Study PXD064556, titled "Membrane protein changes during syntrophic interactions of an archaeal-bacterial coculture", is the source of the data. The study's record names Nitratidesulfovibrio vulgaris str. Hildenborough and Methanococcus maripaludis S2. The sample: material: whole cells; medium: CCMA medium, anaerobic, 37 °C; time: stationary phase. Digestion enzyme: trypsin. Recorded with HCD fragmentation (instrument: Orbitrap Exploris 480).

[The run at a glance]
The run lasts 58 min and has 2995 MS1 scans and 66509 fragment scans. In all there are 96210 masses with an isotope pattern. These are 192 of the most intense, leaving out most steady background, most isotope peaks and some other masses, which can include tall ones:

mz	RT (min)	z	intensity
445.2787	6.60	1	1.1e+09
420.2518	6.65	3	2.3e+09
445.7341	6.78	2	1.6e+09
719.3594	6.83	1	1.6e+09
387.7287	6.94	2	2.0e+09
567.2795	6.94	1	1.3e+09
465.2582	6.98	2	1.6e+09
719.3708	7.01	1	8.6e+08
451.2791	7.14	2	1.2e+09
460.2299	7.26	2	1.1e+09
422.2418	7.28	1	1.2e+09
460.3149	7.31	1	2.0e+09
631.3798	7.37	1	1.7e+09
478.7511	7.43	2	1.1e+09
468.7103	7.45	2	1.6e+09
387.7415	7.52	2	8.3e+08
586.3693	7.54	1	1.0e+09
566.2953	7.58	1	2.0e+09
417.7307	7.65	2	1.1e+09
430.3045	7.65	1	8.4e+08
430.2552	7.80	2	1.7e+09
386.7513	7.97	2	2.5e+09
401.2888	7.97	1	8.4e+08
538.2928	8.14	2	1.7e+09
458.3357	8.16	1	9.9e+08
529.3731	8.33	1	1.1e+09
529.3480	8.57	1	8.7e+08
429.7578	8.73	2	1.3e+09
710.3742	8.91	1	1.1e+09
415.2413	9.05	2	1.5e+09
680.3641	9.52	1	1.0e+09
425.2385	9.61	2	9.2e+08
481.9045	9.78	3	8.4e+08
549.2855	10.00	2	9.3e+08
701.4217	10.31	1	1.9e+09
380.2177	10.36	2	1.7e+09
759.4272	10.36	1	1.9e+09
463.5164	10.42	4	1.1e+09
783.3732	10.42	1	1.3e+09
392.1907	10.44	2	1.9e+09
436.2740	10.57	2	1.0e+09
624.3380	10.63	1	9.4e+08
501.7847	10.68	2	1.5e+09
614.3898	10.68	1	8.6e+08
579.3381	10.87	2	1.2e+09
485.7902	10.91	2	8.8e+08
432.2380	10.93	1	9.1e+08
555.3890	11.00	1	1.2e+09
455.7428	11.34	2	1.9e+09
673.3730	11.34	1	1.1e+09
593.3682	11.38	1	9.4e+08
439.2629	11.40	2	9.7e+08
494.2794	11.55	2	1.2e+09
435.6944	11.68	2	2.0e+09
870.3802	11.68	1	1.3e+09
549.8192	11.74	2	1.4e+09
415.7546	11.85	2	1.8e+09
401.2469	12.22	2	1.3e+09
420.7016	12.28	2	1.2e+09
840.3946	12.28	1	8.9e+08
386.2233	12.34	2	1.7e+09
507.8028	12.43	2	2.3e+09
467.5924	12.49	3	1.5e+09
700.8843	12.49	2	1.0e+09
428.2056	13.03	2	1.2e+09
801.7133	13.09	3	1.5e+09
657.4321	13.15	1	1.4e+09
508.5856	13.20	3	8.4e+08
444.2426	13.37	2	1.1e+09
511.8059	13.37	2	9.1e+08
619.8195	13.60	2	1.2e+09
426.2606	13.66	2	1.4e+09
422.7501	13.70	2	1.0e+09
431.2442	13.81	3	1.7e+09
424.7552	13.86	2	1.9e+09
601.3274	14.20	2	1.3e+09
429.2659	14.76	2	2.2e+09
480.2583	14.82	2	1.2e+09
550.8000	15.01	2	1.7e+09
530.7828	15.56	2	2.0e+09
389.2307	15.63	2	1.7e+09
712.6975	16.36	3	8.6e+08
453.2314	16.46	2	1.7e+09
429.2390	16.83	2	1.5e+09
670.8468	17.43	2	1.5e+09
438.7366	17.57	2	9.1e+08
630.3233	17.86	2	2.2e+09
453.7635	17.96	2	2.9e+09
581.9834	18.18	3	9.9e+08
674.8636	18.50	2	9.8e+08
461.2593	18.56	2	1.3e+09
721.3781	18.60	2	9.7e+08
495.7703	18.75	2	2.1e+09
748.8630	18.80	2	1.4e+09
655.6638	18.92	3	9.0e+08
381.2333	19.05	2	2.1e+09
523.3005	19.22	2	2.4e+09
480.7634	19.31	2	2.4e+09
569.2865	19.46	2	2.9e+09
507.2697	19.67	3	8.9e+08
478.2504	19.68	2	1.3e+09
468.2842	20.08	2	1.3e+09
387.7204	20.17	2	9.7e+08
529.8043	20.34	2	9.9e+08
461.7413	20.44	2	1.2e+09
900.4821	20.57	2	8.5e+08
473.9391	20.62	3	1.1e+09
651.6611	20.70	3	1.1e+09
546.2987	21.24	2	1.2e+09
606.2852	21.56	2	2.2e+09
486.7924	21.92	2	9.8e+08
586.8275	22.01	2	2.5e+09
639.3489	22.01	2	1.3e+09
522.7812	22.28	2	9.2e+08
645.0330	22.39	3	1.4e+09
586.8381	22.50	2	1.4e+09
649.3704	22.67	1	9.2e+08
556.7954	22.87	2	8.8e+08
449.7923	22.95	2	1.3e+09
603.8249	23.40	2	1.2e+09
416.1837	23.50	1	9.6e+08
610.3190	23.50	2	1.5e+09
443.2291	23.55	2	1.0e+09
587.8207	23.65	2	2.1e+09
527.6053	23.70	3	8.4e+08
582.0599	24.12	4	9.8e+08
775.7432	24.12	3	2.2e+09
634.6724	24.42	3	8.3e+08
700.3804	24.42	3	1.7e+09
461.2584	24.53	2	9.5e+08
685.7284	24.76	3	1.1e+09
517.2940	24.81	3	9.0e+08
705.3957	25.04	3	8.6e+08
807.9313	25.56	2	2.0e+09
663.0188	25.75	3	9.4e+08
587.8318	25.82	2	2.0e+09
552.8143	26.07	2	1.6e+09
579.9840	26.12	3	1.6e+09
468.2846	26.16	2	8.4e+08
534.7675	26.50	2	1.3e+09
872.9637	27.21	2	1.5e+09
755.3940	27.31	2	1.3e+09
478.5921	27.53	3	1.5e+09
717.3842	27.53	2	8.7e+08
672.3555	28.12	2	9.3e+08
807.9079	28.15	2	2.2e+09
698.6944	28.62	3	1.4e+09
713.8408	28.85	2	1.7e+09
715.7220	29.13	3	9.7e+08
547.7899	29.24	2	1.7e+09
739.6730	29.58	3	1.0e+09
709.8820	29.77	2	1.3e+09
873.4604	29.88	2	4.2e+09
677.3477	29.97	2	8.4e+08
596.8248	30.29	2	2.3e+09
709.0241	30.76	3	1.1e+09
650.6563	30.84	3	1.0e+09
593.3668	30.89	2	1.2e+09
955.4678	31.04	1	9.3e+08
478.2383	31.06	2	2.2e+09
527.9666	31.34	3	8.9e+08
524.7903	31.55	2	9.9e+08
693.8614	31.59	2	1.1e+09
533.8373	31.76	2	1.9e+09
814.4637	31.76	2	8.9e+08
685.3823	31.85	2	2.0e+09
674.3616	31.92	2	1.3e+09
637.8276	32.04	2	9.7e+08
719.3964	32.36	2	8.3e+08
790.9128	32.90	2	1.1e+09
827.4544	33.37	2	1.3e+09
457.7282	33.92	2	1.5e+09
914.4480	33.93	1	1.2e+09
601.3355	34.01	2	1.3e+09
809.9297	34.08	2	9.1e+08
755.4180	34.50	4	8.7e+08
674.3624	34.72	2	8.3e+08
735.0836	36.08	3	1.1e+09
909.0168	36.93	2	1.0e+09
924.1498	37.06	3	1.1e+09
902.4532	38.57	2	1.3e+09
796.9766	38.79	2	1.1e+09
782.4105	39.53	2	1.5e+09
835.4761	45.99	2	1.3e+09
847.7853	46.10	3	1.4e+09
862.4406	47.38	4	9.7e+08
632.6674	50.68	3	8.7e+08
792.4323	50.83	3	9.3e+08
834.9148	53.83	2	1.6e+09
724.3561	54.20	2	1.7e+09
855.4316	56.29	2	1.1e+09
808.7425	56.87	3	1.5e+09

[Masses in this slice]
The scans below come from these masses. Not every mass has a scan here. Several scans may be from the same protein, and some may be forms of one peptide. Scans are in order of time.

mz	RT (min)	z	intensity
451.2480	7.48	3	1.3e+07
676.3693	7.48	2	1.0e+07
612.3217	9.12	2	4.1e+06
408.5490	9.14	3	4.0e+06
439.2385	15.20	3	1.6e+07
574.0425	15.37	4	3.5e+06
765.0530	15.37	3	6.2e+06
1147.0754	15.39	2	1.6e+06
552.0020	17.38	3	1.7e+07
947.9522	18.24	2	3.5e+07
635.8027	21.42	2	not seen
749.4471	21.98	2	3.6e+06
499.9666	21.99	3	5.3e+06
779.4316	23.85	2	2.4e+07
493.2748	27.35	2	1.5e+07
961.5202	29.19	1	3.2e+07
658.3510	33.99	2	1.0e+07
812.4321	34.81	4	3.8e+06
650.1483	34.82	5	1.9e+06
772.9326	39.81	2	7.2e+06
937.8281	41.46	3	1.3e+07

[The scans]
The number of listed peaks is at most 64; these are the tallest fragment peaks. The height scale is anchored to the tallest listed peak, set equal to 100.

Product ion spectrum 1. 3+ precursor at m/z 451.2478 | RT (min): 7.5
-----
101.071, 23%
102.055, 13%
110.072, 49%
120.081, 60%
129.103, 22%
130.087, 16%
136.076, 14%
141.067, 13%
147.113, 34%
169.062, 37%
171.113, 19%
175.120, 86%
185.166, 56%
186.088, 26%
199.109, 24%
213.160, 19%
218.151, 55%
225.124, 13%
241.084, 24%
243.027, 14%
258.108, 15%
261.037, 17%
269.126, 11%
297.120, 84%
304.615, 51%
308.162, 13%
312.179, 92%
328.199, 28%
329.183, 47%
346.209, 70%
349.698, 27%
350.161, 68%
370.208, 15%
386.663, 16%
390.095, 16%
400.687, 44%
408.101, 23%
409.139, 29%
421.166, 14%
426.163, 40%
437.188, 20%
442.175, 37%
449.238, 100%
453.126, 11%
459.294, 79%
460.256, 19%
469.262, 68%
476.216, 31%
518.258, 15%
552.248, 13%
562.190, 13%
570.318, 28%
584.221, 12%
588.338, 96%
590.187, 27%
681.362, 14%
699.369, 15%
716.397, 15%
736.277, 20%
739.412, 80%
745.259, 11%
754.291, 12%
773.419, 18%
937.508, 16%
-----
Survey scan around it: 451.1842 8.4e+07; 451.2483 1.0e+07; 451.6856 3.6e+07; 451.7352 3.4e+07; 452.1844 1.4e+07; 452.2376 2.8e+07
What each peak is:
y1 +K 147.113
y6 739.412
y6++ 370.208
y8 +PT 937.508
y8++ 469.262
b2 +VL 213.160
y1-H2O 129.103
y1-NH3 130.087
y8-H2O++ 460.256
y9-NH3++ 518.258
a2 185.166
E immonium 102.055
H immonium 110.072
Possible peptides:
1. VLSDPTPEHTKK (probable, 90%)
Source protein: Methyl-accepting chemotaxis protein (DVU_0608, Q72EH0, Nitratidesulfovibrio vulgaris)
Likely also present: EGQEIQAK, charge 2, m/z 451.73; its peaks: y2 218.151, y3 346.209, y4 459.294, y5 588.338, y6 716.397, y7 773.419

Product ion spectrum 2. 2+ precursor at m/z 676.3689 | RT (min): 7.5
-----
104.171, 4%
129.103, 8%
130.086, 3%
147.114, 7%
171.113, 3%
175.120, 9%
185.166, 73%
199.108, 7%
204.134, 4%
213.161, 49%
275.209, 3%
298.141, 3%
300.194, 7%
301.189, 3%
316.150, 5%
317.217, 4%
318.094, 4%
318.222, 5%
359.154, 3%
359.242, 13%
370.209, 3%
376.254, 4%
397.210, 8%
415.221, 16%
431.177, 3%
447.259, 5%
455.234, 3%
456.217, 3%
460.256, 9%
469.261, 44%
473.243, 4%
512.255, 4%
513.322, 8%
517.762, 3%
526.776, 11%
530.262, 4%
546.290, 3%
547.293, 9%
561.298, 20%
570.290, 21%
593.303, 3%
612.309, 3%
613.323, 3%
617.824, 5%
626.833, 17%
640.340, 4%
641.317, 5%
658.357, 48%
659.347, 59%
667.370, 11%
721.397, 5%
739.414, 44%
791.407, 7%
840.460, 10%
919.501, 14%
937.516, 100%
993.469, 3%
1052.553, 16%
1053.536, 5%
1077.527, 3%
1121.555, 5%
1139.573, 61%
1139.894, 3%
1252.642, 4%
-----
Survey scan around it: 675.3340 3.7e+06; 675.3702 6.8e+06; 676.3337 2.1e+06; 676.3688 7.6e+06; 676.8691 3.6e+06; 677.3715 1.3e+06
The same neutral mass as scan 1, at another charge and at about the same time. The peaks in common include scan 1's b2, y1, y6, y6++, y8 and y8++.
What each peak is:
y1 +K 147.114
y2 +K 275.209
y3 +T 376.254
y4 +H 513.322
y6 +PE 739.414
y6++ 370.209
y7 +T 840.460
y8 +P 937.516
y8++ 469.261
y9++ +D 526.776
y10 +S 1139.573
y10++ 570.290
y11++ +L 626.833
b2 +VL 213.161
b3 +S 300.194
b4 +D 415.221
b6 +PT 613.323
b10 1077.527
y1-H2O 129.103
y1-NH3 130.086
y6-H2O 721.397
y8-H2O 919.501
y8-H2O++ 460.256
y10-H2O 1121.555
y11-H2O++ 617.824
b4-H2O 397.210
b10-H2O++ 530.262
a2 185.166
internal PT-CO 171.113
internal PT 199.108
internal LSD-H2O 298.141
internal LSD 316.150
Possible peptides:
1. VLSDPTPEHTKK (confident, 99%)
Source protein: Methyl-accepting chemotaxis protein (DVU_0608, Q72EH0, Nitratidesulfovibrio vulgaris)

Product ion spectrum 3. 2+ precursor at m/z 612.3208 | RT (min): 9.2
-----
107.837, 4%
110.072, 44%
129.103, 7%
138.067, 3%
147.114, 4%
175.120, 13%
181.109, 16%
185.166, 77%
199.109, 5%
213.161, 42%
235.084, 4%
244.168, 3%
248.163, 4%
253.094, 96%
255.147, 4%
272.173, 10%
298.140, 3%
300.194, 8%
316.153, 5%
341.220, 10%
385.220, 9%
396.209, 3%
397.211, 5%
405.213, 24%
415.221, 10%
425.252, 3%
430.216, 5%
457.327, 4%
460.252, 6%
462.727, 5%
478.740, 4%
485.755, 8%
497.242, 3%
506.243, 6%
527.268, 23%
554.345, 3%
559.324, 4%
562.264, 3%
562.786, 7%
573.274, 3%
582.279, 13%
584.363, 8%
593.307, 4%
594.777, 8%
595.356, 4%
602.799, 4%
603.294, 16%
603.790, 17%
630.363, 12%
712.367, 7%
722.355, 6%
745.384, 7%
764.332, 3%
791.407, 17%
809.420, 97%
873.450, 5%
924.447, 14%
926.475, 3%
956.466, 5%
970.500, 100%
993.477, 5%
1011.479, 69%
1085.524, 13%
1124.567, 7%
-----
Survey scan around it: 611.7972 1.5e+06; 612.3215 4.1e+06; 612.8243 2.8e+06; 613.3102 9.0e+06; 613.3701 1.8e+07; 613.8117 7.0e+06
Relative to scan 1, this peptide measures about 128.09 Da lighter. The peaks in common include scan 1's b2 and y1. Moved by the same mass, divided by the ion's charge: that scan's y8 to 809.420 (y7 here), y8++ to 405.213 (y7++ here).
What each peak is:
y1 +K 147.114
y2 +T 248.163
y3 +H 385.220
y6 +TPE 712.367
y7 +P 809.420
y7++ 405.213
y8 +D 924.447
y8++ 462.727
y9 +S 1011.479
y9++ 506.243
y10 +L 1124.567
y10++ 562.786
b2 +VL 213.161
b3 +S 300.194
b4 +D 415.221
y1-H2O 129.103
y4-NH3 497.242
y5-H2O 593.307
y7-H2O 791.407
y7-H2O++ 396.209
y9-H2O 993.477
b4-H2O 397.211
a2 185.166
internal PT 199.109
internal LSD-H2O 298.140
internal LSD 316.153
internal PTPEH 562.264
H immonium 110.072
Possible peptides:
1. VLSDPTPEHTK (confident, 99%)
Source protein: Methyl-accepting chemotaxis protein (DVU_0608, Q72EH0, Nitratidesulfovibrio vulgaris)

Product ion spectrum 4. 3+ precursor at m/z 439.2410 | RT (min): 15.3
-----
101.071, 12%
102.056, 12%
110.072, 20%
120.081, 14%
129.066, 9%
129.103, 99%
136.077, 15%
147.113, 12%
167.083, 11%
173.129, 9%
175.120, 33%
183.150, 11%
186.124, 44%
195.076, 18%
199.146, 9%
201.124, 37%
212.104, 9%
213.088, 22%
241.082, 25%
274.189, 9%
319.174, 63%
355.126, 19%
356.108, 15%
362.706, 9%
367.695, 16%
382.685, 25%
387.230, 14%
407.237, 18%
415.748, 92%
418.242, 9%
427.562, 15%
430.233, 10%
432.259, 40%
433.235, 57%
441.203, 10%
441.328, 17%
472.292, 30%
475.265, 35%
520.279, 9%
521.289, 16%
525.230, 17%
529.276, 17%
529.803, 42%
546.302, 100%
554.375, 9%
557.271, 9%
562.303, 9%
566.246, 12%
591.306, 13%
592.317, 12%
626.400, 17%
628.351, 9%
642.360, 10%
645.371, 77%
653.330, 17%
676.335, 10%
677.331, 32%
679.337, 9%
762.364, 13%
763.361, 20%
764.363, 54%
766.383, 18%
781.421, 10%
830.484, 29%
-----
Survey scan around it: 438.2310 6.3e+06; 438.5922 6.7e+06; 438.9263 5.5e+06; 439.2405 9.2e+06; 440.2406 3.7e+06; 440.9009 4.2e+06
What each peak is:
y1 +R 175.120
y3 +GS 319.174
y4 +L 432.259
y5 +N 546.302
y6 +V 645.371
y8 +GK 830.484
y8++ 415.748
y9++ +I 472.292
y10++ +D 529.803
y5-NH3 529.276
y8-NH3++ 407.237
y10-NH3++ 521.289
b2-NH3 241.082
b3-H2O 355.126
b3-NH3 356.108
b5-H2O 525.230
b6-H2O 653.330
a1 101.071
prec-H2O+++ 433.235
internal GK 186.124
E immonium 102.056
Possible peptides:
1. QEDIGKVNLGSR (confident, 99%)
Source protein: Methyl-accepting chemotaxis protein (DVU_0608, Q72EH0, Nitratidesulfovibrio vulgaris)

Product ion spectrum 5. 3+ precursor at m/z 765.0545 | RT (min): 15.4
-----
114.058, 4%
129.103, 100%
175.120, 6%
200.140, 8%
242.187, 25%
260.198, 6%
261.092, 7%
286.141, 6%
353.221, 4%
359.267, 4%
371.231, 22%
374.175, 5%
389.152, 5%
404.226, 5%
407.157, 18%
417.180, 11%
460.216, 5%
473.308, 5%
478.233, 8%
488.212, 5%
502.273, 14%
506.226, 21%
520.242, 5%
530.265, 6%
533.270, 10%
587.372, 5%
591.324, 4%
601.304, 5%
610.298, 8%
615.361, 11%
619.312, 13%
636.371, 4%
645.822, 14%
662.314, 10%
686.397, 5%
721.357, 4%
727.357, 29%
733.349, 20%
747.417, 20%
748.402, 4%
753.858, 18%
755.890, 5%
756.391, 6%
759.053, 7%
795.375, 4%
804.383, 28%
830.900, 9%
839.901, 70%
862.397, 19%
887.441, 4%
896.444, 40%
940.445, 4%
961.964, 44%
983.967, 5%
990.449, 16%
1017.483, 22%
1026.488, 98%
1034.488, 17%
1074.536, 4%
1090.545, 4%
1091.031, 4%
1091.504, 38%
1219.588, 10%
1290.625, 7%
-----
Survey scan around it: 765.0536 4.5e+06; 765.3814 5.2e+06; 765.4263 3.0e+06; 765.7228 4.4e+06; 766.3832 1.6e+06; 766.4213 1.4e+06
What each peak is:
y1 +R 175.120
y3 +QT 404.226
y4 +E 533.270
y5 +E 662.314
y6 +A 733.349
y7 +E 862.397
y8 +Q 990.449
y9 +T 1091.504
y10 +K 1219.588
y10++ 610.298
y11 +A 1290.625
y11++ 645.822
y13++ +SE 753.858
y14++ +T 804.383
y15++ +A 839.901
y16++ +I 896.444
y17++ +M 961.964
y18++ +E 1026.488
y19++ +K 1090.545
y19+++ 727.357
b2 +LK 242.187
b3 +E 371.231
b4 +M 502.273
b5 +I 615.361
b6 +A 686.397
y10-H2O++ 601.304
y14-H2O++ 795.375
y15-H2O++ 830.900
y16-H2O++ 887.441
y18-H2O++ 1017.483
b3-H2O 353.221
prec-H2O+++ 759.053
internal AK 200.140
internal EM 261.092
internal EMI 374.175
Possible peptides:
1. LKEMIATSEAKTQEAEEQTR (confident, 99%)
Source protein: Methyl-accepting chemotaxis protein (DVU_0608, Q72EH0, Nitratidesulfovibrio vulgaris)

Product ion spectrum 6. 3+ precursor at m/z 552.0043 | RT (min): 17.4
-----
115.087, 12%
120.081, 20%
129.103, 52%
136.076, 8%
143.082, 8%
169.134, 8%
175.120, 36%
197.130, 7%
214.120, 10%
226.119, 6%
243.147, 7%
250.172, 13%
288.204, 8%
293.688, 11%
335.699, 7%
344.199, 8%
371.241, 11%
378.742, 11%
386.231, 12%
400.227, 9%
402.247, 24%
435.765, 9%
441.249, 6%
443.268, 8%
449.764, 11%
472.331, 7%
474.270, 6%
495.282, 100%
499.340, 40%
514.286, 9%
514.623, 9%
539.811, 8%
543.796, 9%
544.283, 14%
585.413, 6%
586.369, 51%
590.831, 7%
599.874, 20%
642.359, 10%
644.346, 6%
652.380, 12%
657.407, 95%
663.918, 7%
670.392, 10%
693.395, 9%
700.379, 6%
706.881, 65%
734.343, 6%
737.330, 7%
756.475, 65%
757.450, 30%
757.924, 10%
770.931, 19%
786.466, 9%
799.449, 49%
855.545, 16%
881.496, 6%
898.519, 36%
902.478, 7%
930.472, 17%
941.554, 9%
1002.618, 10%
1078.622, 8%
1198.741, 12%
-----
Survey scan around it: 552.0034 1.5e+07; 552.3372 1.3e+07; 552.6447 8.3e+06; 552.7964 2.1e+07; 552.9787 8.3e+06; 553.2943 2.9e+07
What each peak is:
y1 +R 175.120
y4 +PVK 499.340
y4++ 250.172
y5 +S 586.369
y5++ 293.688
y6 +A 657.407
y7 +V 756.475
y7++ 378.742
y8 +V 855.545
y9 +F 1002.618
y11 +PV 1198.741
y11++ 599.874
y12++ +K 663.918
b2 +VN 214.120
b6 652.380
b7 +F 799.449
b7++ 400.227
b8 +V 898.519
b8++ 449.764
b8-NH3 881.496
b8-NH3++ 441.249
internal PV-CO 169.134
internal PV 197.130
internal NK 243.147
internal PVF 344.199
internal PVFV 443.268
F immonium 120.081
Possible peptides:
1. VNNKPVFVVASPVKR (confident, 99%)
Source protein: Methyl-accepting chemotaxis protein (DVU_0608, Q72EH0, Nitratidesulfovibrio vulgaris)

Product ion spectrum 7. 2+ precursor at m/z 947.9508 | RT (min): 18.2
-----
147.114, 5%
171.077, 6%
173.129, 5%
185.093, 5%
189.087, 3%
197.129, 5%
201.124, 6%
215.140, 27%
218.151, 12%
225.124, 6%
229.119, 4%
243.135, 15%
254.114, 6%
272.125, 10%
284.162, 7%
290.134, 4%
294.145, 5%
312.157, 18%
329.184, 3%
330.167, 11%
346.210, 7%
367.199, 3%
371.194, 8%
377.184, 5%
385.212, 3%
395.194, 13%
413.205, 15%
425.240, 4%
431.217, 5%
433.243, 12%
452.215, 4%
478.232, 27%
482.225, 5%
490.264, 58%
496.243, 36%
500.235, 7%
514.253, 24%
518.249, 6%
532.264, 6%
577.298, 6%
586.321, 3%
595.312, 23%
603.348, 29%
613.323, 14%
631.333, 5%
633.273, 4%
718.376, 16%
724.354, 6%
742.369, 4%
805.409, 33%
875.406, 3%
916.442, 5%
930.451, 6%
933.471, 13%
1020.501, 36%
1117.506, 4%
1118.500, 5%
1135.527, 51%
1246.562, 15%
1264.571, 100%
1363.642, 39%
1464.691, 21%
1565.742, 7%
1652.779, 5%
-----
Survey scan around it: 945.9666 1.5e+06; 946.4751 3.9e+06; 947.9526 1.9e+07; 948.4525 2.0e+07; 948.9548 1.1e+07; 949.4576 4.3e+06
What each peak is:
y1 +K 147.114
y2 +A 218.151
y3 +Q 346.210
y4 +S 433.243
y5 +G 490.264
y6 +I 603.348
y7 +D 718.376
y8 +S 805.409
y9 +Q 933.471
y10 +S 1020.501
y11 +D 1135.527
y12 +E 1264.571
y13 +V 1363.642
y14 +T 1464.691
y15 +T 1565.742
y16 +S 1652.779
b2 +EL 243.135
b3 +S 330.167
b4 +T 431.217
b5 +T 532.264
b6 +V 631.333
b8 +ED 875.406
y2-NH3 201.124
y3-NH3 329.184
y6-NH3 586.321
y9-NH3 916.442
y11-NH3 1118.500
y12-H2O 1246.562
b2-H2O 225.124
b3-H2O 312.157
b4-H2O 413.205
b5-H2O 514.253
b6-H2O 613.323
b7-H2O 742.369
a2 215.140
internal ST-H2O 171.077
internal ST 189.087
internal VE 229.119
internal STT-H2O 272.125
internal STT 290.134
Possible peptides:
1. ELSTTVEDSQSDIGSQAK (confident, 99%)
Source protein: Methyl-accepting chemotaxis protein (DVU_0608, Q72EH0, Nitratidesulfovibrio vulgaris)

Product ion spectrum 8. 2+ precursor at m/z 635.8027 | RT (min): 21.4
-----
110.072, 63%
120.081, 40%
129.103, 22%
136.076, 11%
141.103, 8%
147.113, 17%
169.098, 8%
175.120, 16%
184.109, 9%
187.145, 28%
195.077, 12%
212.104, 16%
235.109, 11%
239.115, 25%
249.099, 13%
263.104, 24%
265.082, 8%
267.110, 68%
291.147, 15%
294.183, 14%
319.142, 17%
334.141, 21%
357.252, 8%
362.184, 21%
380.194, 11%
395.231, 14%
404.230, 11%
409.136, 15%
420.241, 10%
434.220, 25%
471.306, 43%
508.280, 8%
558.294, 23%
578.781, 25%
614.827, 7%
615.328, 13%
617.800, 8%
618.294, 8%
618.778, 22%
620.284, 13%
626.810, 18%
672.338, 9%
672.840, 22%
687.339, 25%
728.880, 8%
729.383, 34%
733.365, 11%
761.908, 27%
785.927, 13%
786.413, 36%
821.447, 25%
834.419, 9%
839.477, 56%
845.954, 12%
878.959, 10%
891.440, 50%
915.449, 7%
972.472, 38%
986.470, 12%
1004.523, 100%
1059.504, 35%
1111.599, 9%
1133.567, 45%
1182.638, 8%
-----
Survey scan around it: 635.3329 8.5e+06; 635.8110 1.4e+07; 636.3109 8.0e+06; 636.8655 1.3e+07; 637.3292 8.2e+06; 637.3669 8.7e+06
What each peak is:
y1 +K 147.113
y2 +F 294.183
y3 +T 395.231
y4 +Y 558.294
y5 +E 687.339
y6 +V 786.413
y7 +E 915.449
y8 +G 972.472
y9 +S 1059.504
y10++ +P 578.781
b2 +NP 212.104
y1-H2O 129.103
b2-NH3 195.077
a2 184.109
F immonium 120.081
Y immonium 136.076
Possible peptides:
1. NPSGEVEYTFK (confident, 99%)
Source protein: Methyl-accepting chemotaxis protein (DVU_0608, Q72EH0, Nitratidesulfovibrio vulgaris)

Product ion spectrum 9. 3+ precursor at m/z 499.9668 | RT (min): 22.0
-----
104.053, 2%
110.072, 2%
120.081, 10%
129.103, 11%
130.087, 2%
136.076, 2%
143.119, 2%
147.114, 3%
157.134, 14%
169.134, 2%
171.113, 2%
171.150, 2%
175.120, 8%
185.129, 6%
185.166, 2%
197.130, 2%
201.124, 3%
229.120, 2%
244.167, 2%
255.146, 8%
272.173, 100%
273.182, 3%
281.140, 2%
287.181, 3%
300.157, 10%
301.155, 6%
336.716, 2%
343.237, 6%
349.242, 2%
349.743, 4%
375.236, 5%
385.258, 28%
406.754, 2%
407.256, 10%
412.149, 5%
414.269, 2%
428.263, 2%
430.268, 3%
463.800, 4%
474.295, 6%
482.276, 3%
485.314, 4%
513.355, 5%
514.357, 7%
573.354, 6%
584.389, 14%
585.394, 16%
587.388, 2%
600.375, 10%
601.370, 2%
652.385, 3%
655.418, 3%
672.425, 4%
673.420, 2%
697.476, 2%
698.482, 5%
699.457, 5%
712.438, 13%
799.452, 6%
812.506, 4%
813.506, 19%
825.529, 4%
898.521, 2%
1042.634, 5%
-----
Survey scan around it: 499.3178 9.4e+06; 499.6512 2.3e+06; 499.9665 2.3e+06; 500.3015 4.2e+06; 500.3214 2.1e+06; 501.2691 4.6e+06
Compared with scan 6, the neutral mass is about 156.11 Da lighter. Recurring here: scan 6's b6, b7 and b8. Moved by the same mass: that scan's y4 to 343.237 (y3 here), y5 to 430.268 (y4 here), y7 to 600.375 (y6 here), y11 to 1042.634 (y10 here).
What each peak is:
y1 +K 147.114
y3 +PV 343.237
y4 +S 430.268
y6 +VA 600.375
y10 1042.634
b6 652.385
b7 +F 799.452
b8 +V 898.521
y1-H2O 129.103
y1-NH3 130.087
F immonium 120.081
Possible peptides:
1. VNNKPVFVVASPVK (probable, 90%)
Source protein: Methyl-accepting chemotaxis protein (DVU_0608, Q72EH0, Nitratidesulfovibrio vulgaris)
Likely also present: ALDIAKLPR, charge 2, m/z 498.82; its peaks: y1 175.120, b2 185.129, y2 272.173, b3 300.157, y3 385.258, y4 513.355, y5 584.389, y6 697.476, y7 812.506

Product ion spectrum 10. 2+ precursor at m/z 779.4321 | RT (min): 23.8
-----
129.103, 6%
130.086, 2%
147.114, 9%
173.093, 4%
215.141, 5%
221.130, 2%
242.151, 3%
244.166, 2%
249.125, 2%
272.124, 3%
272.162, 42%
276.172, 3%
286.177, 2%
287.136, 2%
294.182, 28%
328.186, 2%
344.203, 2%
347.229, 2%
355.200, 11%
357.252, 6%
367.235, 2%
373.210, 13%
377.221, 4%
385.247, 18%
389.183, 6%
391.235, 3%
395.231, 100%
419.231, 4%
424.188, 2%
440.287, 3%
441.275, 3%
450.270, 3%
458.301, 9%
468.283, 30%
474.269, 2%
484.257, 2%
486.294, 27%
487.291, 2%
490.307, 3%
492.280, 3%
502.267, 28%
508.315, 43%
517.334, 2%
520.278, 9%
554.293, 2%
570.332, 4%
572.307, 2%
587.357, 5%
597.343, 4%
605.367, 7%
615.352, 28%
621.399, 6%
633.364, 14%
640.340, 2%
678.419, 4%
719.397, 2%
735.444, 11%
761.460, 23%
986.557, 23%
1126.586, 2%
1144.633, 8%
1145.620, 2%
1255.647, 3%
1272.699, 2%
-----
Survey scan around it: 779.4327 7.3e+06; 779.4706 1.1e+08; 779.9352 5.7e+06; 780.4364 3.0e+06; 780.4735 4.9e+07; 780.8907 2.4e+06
What each peak is:
y1 +K 147.114
y3 +LS 347.229
y5 +AV 517.334
y7 +SD 719.397
y10 +PAV 986.557
y12 +GT 1144.633
y13 +Q 1272.699
b2 +TA 173.093
b3 +I 286.177
b6 +QGT 572.307
y1-H2O 129.103
y1-NH3 130.086
y13-NH3 1255.647
b6-H2O 554.293
Possible peptides:
1. TAIQGTPAVSDAVLSK (probable, 90%)
Source protein: Methyl-accepting chemotaxis protein (DVU_0608, Q72EH0, Nitratidesulfovibrio vulgaris)

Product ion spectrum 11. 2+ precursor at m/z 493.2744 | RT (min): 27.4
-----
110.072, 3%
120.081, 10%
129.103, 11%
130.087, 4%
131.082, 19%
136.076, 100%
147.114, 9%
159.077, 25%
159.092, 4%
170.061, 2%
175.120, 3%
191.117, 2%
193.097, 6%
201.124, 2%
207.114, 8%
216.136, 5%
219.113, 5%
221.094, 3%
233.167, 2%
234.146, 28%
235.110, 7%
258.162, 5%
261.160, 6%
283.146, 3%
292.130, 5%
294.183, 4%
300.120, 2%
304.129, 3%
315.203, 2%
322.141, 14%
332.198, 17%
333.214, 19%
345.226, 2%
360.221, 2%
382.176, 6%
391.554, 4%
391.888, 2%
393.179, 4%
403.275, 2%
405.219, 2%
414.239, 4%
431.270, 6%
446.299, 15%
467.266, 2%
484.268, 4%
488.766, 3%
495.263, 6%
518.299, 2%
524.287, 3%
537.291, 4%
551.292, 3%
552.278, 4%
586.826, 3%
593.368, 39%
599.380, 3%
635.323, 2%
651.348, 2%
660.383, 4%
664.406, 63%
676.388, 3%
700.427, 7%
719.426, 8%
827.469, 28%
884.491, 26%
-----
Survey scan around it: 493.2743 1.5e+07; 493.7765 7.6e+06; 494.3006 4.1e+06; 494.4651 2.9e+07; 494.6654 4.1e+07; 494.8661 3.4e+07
What each peak is:
y1 +K 147.114
y2 +S 234.146
y3 +V 333.214
y4 +L 446.299
y5 +F 593.368
y6 +A 664.406
y7 +Y 827.469
y7++ 414.239
y8 +G 884.491
b2 +TG 159.077
b3 +Y 322.141
b4 +A 393.179
y1-H2O 129.103
y1-NH3 130.087
y2-H2O 216.136
y3-H2O 315.203
b3-H2O 304.129
b6-H2O 635.323
a2 131.082
prec-H2O++ 484.268
internal AF-CO 191.117
internal GY-CO 193.097
internal YA-CO 207.114
internal AF 219.113
internal GY 221.094
internal FL-CO 233.167
internal YA 235.110
internal FL 261.160
internal GYA 292.130
internal AFL 332.198
internal YAF 382.176
internal AFLV 431.270
internal YAFL 495.263
F immonium 120.081
Y immonium 136.076
Possible peptides:
1. TGYAFLVSK (confident, 99%)
Source protein: Methyl-accepting chemotaxis protein (DVU_0608, Q72EH0, Nitratidesulfovibrio vulgaris)

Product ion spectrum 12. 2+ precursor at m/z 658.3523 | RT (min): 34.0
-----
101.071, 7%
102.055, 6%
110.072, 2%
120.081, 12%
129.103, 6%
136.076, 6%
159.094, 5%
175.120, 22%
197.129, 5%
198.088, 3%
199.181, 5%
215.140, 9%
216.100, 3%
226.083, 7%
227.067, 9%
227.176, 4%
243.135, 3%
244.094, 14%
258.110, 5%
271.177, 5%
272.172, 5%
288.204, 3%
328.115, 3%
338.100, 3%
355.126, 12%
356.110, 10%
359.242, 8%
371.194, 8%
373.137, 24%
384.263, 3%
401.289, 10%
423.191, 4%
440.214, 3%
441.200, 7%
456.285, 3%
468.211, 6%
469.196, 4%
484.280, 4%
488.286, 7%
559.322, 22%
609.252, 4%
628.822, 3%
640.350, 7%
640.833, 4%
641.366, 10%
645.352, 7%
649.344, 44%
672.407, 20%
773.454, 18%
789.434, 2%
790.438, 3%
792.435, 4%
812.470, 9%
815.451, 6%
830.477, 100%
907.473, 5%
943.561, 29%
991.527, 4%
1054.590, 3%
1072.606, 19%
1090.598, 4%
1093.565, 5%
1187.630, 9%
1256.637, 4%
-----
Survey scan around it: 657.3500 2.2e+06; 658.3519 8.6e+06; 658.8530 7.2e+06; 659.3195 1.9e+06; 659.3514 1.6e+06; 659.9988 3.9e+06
What each peak is:
y1 +R 175.120
y2 +L 288.204
y3 +A 359.242
y4 +E 488.286
y5 +A 559.322
y6 +L 672.407
y7 +T 773.454
y8 +G 830.477
y9 +I 943.561
y10 +E 1072.606
y11 +D 1187.630
b2 +QD 244.094
b3 +E 373.137
y2-NH3 271.177
y8-H2O 812.470
y10-H2O 1054.590
b2-H2O 226.083
b2-NH3 227.067
b3-H2O 355.126
b3-NH3 356.110
b4-H2O 468.211
b4-NH3 469.196
a1 101.071
a2 216.100
prec-H2O++ 649.344
internal TL-H2O 197.129
internal TL 215.140
E immonium 102.055
Possible peptides:
1. QDEIGTLAEALR (confident, 99%)
Source protein: Methyl-accepting chemotaxis protein (DVU_0608, Q72EH0, Nitratidesulfovibrio vulgaris)
Likely also present: EIFNNVYSVDFGDGLKR, charge 3, m/z 658.33; its peaks: b2 243.135, y7 792.435, y8 907.473, y10 1093.565, y11 1256.637

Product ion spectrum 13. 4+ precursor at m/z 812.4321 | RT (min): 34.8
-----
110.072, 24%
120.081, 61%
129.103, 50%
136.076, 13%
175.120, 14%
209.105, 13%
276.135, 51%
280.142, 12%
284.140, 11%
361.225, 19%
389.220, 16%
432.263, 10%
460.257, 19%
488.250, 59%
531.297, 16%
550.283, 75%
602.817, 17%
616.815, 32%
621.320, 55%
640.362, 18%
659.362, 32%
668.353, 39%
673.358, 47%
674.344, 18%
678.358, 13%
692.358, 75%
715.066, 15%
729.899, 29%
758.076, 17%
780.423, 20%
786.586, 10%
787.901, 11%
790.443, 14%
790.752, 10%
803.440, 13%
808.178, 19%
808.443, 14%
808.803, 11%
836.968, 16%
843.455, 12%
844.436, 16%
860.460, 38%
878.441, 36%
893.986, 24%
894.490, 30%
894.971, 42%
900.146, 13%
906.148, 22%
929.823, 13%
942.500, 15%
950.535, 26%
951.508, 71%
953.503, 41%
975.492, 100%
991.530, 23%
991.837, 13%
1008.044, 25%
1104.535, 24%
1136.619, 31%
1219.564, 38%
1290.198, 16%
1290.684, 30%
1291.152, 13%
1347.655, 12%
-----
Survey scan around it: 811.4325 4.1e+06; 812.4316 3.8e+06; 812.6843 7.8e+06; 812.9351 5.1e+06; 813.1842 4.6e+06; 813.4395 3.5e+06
What each peak is:
y1 +R 175.120
y4 +PMF 550.283
y5 +A 621.320
y6 +A 692.358
y7 +W 878.441
y8 +P 975.492
y8++ 488.250
y9 +E 1104.535
y10 +D 1219.564
y11 +K 1347.655
y13++ +NL 787.901
y14++ +L 844.436
y15++ +T 894.971
y16++ +L 951.508
y17++ +I 1008.044
y22++ 1290.198
y22+++ 860.460
y23+++ +H 906.148
y24+++ +A 929.823
y25+++ +A 953.503
b3 +AGF 276.135
b4 +I 389.220
b5 +A 460.257
b6 +A 531.297
b7 +H 668.353
b12++ 616.815
b13++ +I 673.358
b14++ +L 729.899
b15++ +T 780.423
b16++ +L 836.968
b17++ +N 893.986
b18++ +L 950.535
b20+++ +KD 715.066
b21++ +E 1136.619
b21+++ 758.076
y16-H2O++ 942.500
a4 361.225
a5 432.263
a7 640.362
prec-NH3++++ 808.178
internal AH 209.105
internal AAH 280.142
internal PW 284.140
internal PDKSHI 678.358
H immonium 110.072
F immonium 120.081
b17++ isotope 894.490
Possible peptides:
1. AGFIAAHPDKSHILTLNLKDEPWAAPMFR (confident, 99%)
Source protein: Methyl-accepting chemotaxis protein (DVU_0608, Q72EH0, Nitratidesulfovibrio vulgaris)

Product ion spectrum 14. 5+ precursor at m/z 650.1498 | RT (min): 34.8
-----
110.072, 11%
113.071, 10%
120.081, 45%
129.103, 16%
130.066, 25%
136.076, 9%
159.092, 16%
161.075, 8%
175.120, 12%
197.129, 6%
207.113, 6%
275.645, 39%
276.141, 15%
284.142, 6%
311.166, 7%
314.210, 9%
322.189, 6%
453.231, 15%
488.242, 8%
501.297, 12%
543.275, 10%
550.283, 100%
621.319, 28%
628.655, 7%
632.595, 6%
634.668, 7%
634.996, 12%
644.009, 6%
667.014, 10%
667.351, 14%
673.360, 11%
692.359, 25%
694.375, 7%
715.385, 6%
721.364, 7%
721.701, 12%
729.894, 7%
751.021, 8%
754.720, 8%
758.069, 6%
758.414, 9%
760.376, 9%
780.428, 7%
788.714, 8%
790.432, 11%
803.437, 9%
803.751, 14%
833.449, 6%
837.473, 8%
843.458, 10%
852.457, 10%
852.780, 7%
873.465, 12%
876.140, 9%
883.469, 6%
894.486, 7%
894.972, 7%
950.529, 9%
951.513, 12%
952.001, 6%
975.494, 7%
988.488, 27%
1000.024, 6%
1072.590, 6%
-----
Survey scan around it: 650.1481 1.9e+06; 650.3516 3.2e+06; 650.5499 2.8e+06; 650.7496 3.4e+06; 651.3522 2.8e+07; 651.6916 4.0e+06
Same neutral mass as scan 13, at another charge and at about the same time. Shared peaks include that scan's y1, y4, y5, y6, y8, y8++, y15++ and y16++.
What each peak is:
y1 +R 175.120
y2 +F 322.189
y3 +M 453.231
y4 +P 550.283
y4++ 275.645
y5 +A 621.319
y5++ 311.166
y6 +A 692.359
y8 +PW 975.494
y8++ 488.242
y15++ 894.972
y16++ +L 951.513
y16+++ 634.668
b3 +AGF 276.141
b13++ 673.360
b14++ +L 729.894
b15++ +T 780.428
b18++ +LNL 950.529
b21+++ +KDE 758.069
b22+++ +P 790.432
b23+++ +W 852.457
b24+++ +A 876.140
internal PW 284.142
H immonium 110.072
F immonium 120.081
W immonium 159.092
Possible peptides:
1. AGFIAAHPDKSHILTLNLKDEPWAAPMFR (probable, 90%)
Source protein: Methyl-accepting chemotaxis protein (DVU_0608, Q72EH0, Nitratidesulfovibrio vulgaris)

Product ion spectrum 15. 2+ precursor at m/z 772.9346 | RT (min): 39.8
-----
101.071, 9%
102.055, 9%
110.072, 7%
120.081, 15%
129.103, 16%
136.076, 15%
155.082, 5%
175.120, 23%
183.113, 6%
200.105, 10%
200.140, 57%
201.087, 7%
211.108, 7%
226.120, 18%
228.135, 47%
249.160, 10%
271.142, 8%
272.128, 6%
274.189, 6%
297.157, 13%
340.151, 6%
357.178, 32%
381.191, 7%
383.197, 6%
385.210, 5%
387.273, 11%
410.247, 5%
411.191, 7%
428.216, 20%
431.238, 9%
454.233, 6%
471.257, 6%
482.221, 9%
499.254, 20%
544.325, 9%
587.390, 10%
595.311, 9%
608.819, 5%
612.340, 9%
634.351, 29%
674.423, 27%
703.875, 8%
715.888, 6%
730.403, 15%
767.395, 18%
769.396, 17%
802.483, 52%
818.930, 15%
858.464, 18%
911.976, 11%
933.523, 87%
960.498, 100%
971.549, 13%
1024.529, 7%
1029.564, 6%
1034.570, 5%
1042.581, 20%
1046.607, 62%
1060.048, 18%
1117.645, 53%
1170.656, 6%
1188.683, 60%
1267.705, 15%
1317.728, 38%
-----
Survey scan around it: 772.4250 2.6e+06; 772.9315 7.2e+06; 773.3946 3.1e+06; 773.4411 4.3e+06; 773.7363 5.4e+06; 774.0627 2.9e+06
What each peak is:
y1 +R 175.120
y2 +V 274.189
y3 +L 387.273
y5 +SI 587.390
y6 +S 674.423
y7 +Q 802.483
y8 +M 933.523
y9 +L 1046.607
y10 +A 1117.645
y11 +A 1188.683
y12 +E 1317.728
b2 +NL 228.135
b3 +E 357.178
b4 +A 428.216
b5 +A 499.254
b6 +L 612.340
b2-NH3 211.108
b3-NH3 340.151
b4-NH3 411.191
b6-NH3 595.311
a2 200.140
a5 471.257
internal EA 201.087
internal EAA 272.128
internal LEAA 385.210
Q immonium 101.071
E immonium 102.055
Possible peptides:
1. NLEAALMQSSILVR (confident, 99%)
Source protein: Methyl-accepting chemotaxis protein (DVU_0608, Q72EH0, Nitratidesulfovibrio vulgaris)

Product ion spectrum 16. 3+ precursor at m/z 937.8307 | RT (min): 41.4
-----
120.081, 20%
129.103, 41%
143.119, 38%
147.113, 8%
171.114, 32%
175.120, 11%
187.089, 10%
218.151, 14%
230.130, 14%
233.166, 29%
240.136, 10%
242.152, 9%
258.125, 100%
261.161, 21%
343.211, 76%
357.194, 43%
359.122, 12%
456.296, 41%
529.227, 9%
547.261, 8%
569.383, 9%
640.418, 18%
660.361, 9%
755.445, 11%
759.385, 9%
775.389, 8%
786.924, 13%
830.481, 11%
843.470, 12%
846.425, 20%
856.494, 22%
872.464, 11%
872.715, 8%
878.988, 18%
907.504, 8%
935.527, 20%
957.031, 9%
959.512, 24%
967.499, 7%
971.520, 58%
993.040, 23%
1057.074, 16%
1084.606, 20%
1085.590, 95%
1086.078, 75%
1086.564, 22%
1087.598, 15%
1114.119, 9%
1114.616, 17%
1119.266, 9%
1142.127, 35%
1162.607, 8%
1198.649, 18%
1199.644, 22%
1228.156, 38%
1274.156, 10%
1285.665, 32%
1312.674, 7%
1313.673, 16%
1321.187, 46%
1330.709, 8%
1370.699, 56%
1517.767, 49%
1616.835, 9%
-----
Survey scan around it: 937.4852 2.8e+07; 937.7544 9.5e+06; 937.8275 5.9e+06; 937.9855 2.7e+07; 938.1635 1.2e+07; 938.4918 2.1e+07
What each peak is:
y1 +R 175.120
y8 830.481
y14++ 786.924
y15++ +L 843.470
y16++ +A 878.988
y17++ +L 935.527
y18++ +D 993.040
y19++ +Q 1057.074
y20++ +G 1085.590
y21++ +L 1142.127
y22++ +D 1199.644
y23++ +G 1228.156
y24++ +D 1285.665
y25++ +A 1321.187
b2 +AV 171.114
b3 +A 242.152
b6 +DGD 529.227
b23++ 1162.607
y7-H2O 755.445
y25-NH3++ 1312.674
a2 143.119
internal ADGD 359.122
Possible peptides:
1. AVADGDLGQDLALTRQDEIGTLAEALR (confident, 99%)
Source protein: Methyl-accepting chemotaxis protein (DVU_0608, Q72EH0, Nitratidesulfovibrio vulgaris)
Likely also present: AWVFGDNIDTDAILPAR, charge 2, m/z 937.49; its peaks: b2 258.125, y3 343.211, b3 357.194, y4 456.296, y5 569.383, y6 640.418, y8 856.494, y9 971.520, y10 1084.606, y11 1198.649, y12 1313.673, y13 1370.699, y14 1517.767, y15 1616.835

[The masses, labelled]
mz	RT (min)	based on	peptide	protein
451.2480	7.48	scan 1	VLSDPTPEHTKK	Methyl-accepting chemotaxis protein (Q72EH0)
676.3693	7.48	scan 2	VLSDPTPEHTKK	Methyl-accepting chemotaxis protein (Q72EH0)
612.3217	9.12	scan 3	VLSDPTPEHTK	Methyl-accepting chemotaxis protein (Q72EH0)
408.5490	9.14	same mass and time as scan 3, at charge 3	VLSDPTPEHTK	Methyl-accepting chemotaxis protein (Q72EH0)
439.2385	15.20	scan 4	QEDIGKVNLGSR	Methyl-accepting chemotaxis protein (Q72EH0)
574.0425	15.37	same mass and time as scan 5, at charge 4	LKEMIATSEAKTQEAEEQTR	Methyl-accepting chemotaxis protein (Q72EH0)
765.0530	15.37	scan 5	LKEMIATSEAKTQEAEEQTR	Methyl-accepting chemotaxis protein (Q72EH0)
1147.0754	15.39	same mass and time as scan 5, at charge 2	LKEMIATSEAKTQEAEEQTR	Methyl-accepting chemotaxis protein (Q72EH0)
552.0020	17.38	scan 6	VNNKPVFVVASPVKR	Methyl-accepting chemotaxis protein (Q72EH0)
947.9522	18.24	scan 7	ELSTTVEDSQSDIGSQAK	Methyl-accepting chemotaxis protein (Q72EH0)
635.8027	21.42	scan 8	NPSGEVEYTFK	Methyl-accepting chemotaxis protein (Q72EH0)
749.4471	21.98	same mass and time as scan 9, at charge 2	VNNKPVFVVASPVK	Methyl-accepting chemotaxis protein (Q72EH0)
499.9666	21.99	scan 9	VNNKPVFVVASPVK	Methyl-accepting chemotaxis protein (Q72EH0)
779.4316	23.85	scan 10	TAIQGTPAVSDAVLSK	Methyl-accepting chemotaxis protein (Q72EH0)
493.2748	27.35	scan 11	TGYAFLVSK	Methyl-accepting chemotaxis protein (Q72EH0)
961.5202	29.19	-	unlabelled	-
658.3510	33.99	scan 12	QDEIGTLAEALR	Methyl-accepting chemotaxis protein (Q72EH0)
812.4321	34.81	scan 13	AGFIAAHPDKSHILTLNLKDEPWAAPMFR	Methyl-accepting chemotaxis protein (Q72EH0)
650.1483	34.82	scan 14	AGFIAAHPDKSHILTLNLKDEPWAAPMFR	Methyl-accepting chemotaxis protein (Q72EH0)
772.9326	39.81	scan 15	NLEAALMQSSILVR	Methyl-accepting chemotaxis protein (Q72EH0)
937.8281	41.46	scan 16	AVADGDLGQDLALTRQDEIGTLAEALR	Methyl-accepting chemotaxis protein (Q72EH0)

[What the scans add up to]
- Scans 1, 2, 3, 4, 5, 6, 7, 8, 9, 10, 11, 12, 13, 14, 15 and 16: 14 peptides of Methyl-accepting chemotaxis protein (DVU_0608, Q72EH0, Nitratidesulfovibrio vulgaris). These scans cover residues 35-48, 54-71, 78-89, 122-133, 138-168, 198-246, 319-345 and 351-370 of its 677 residues.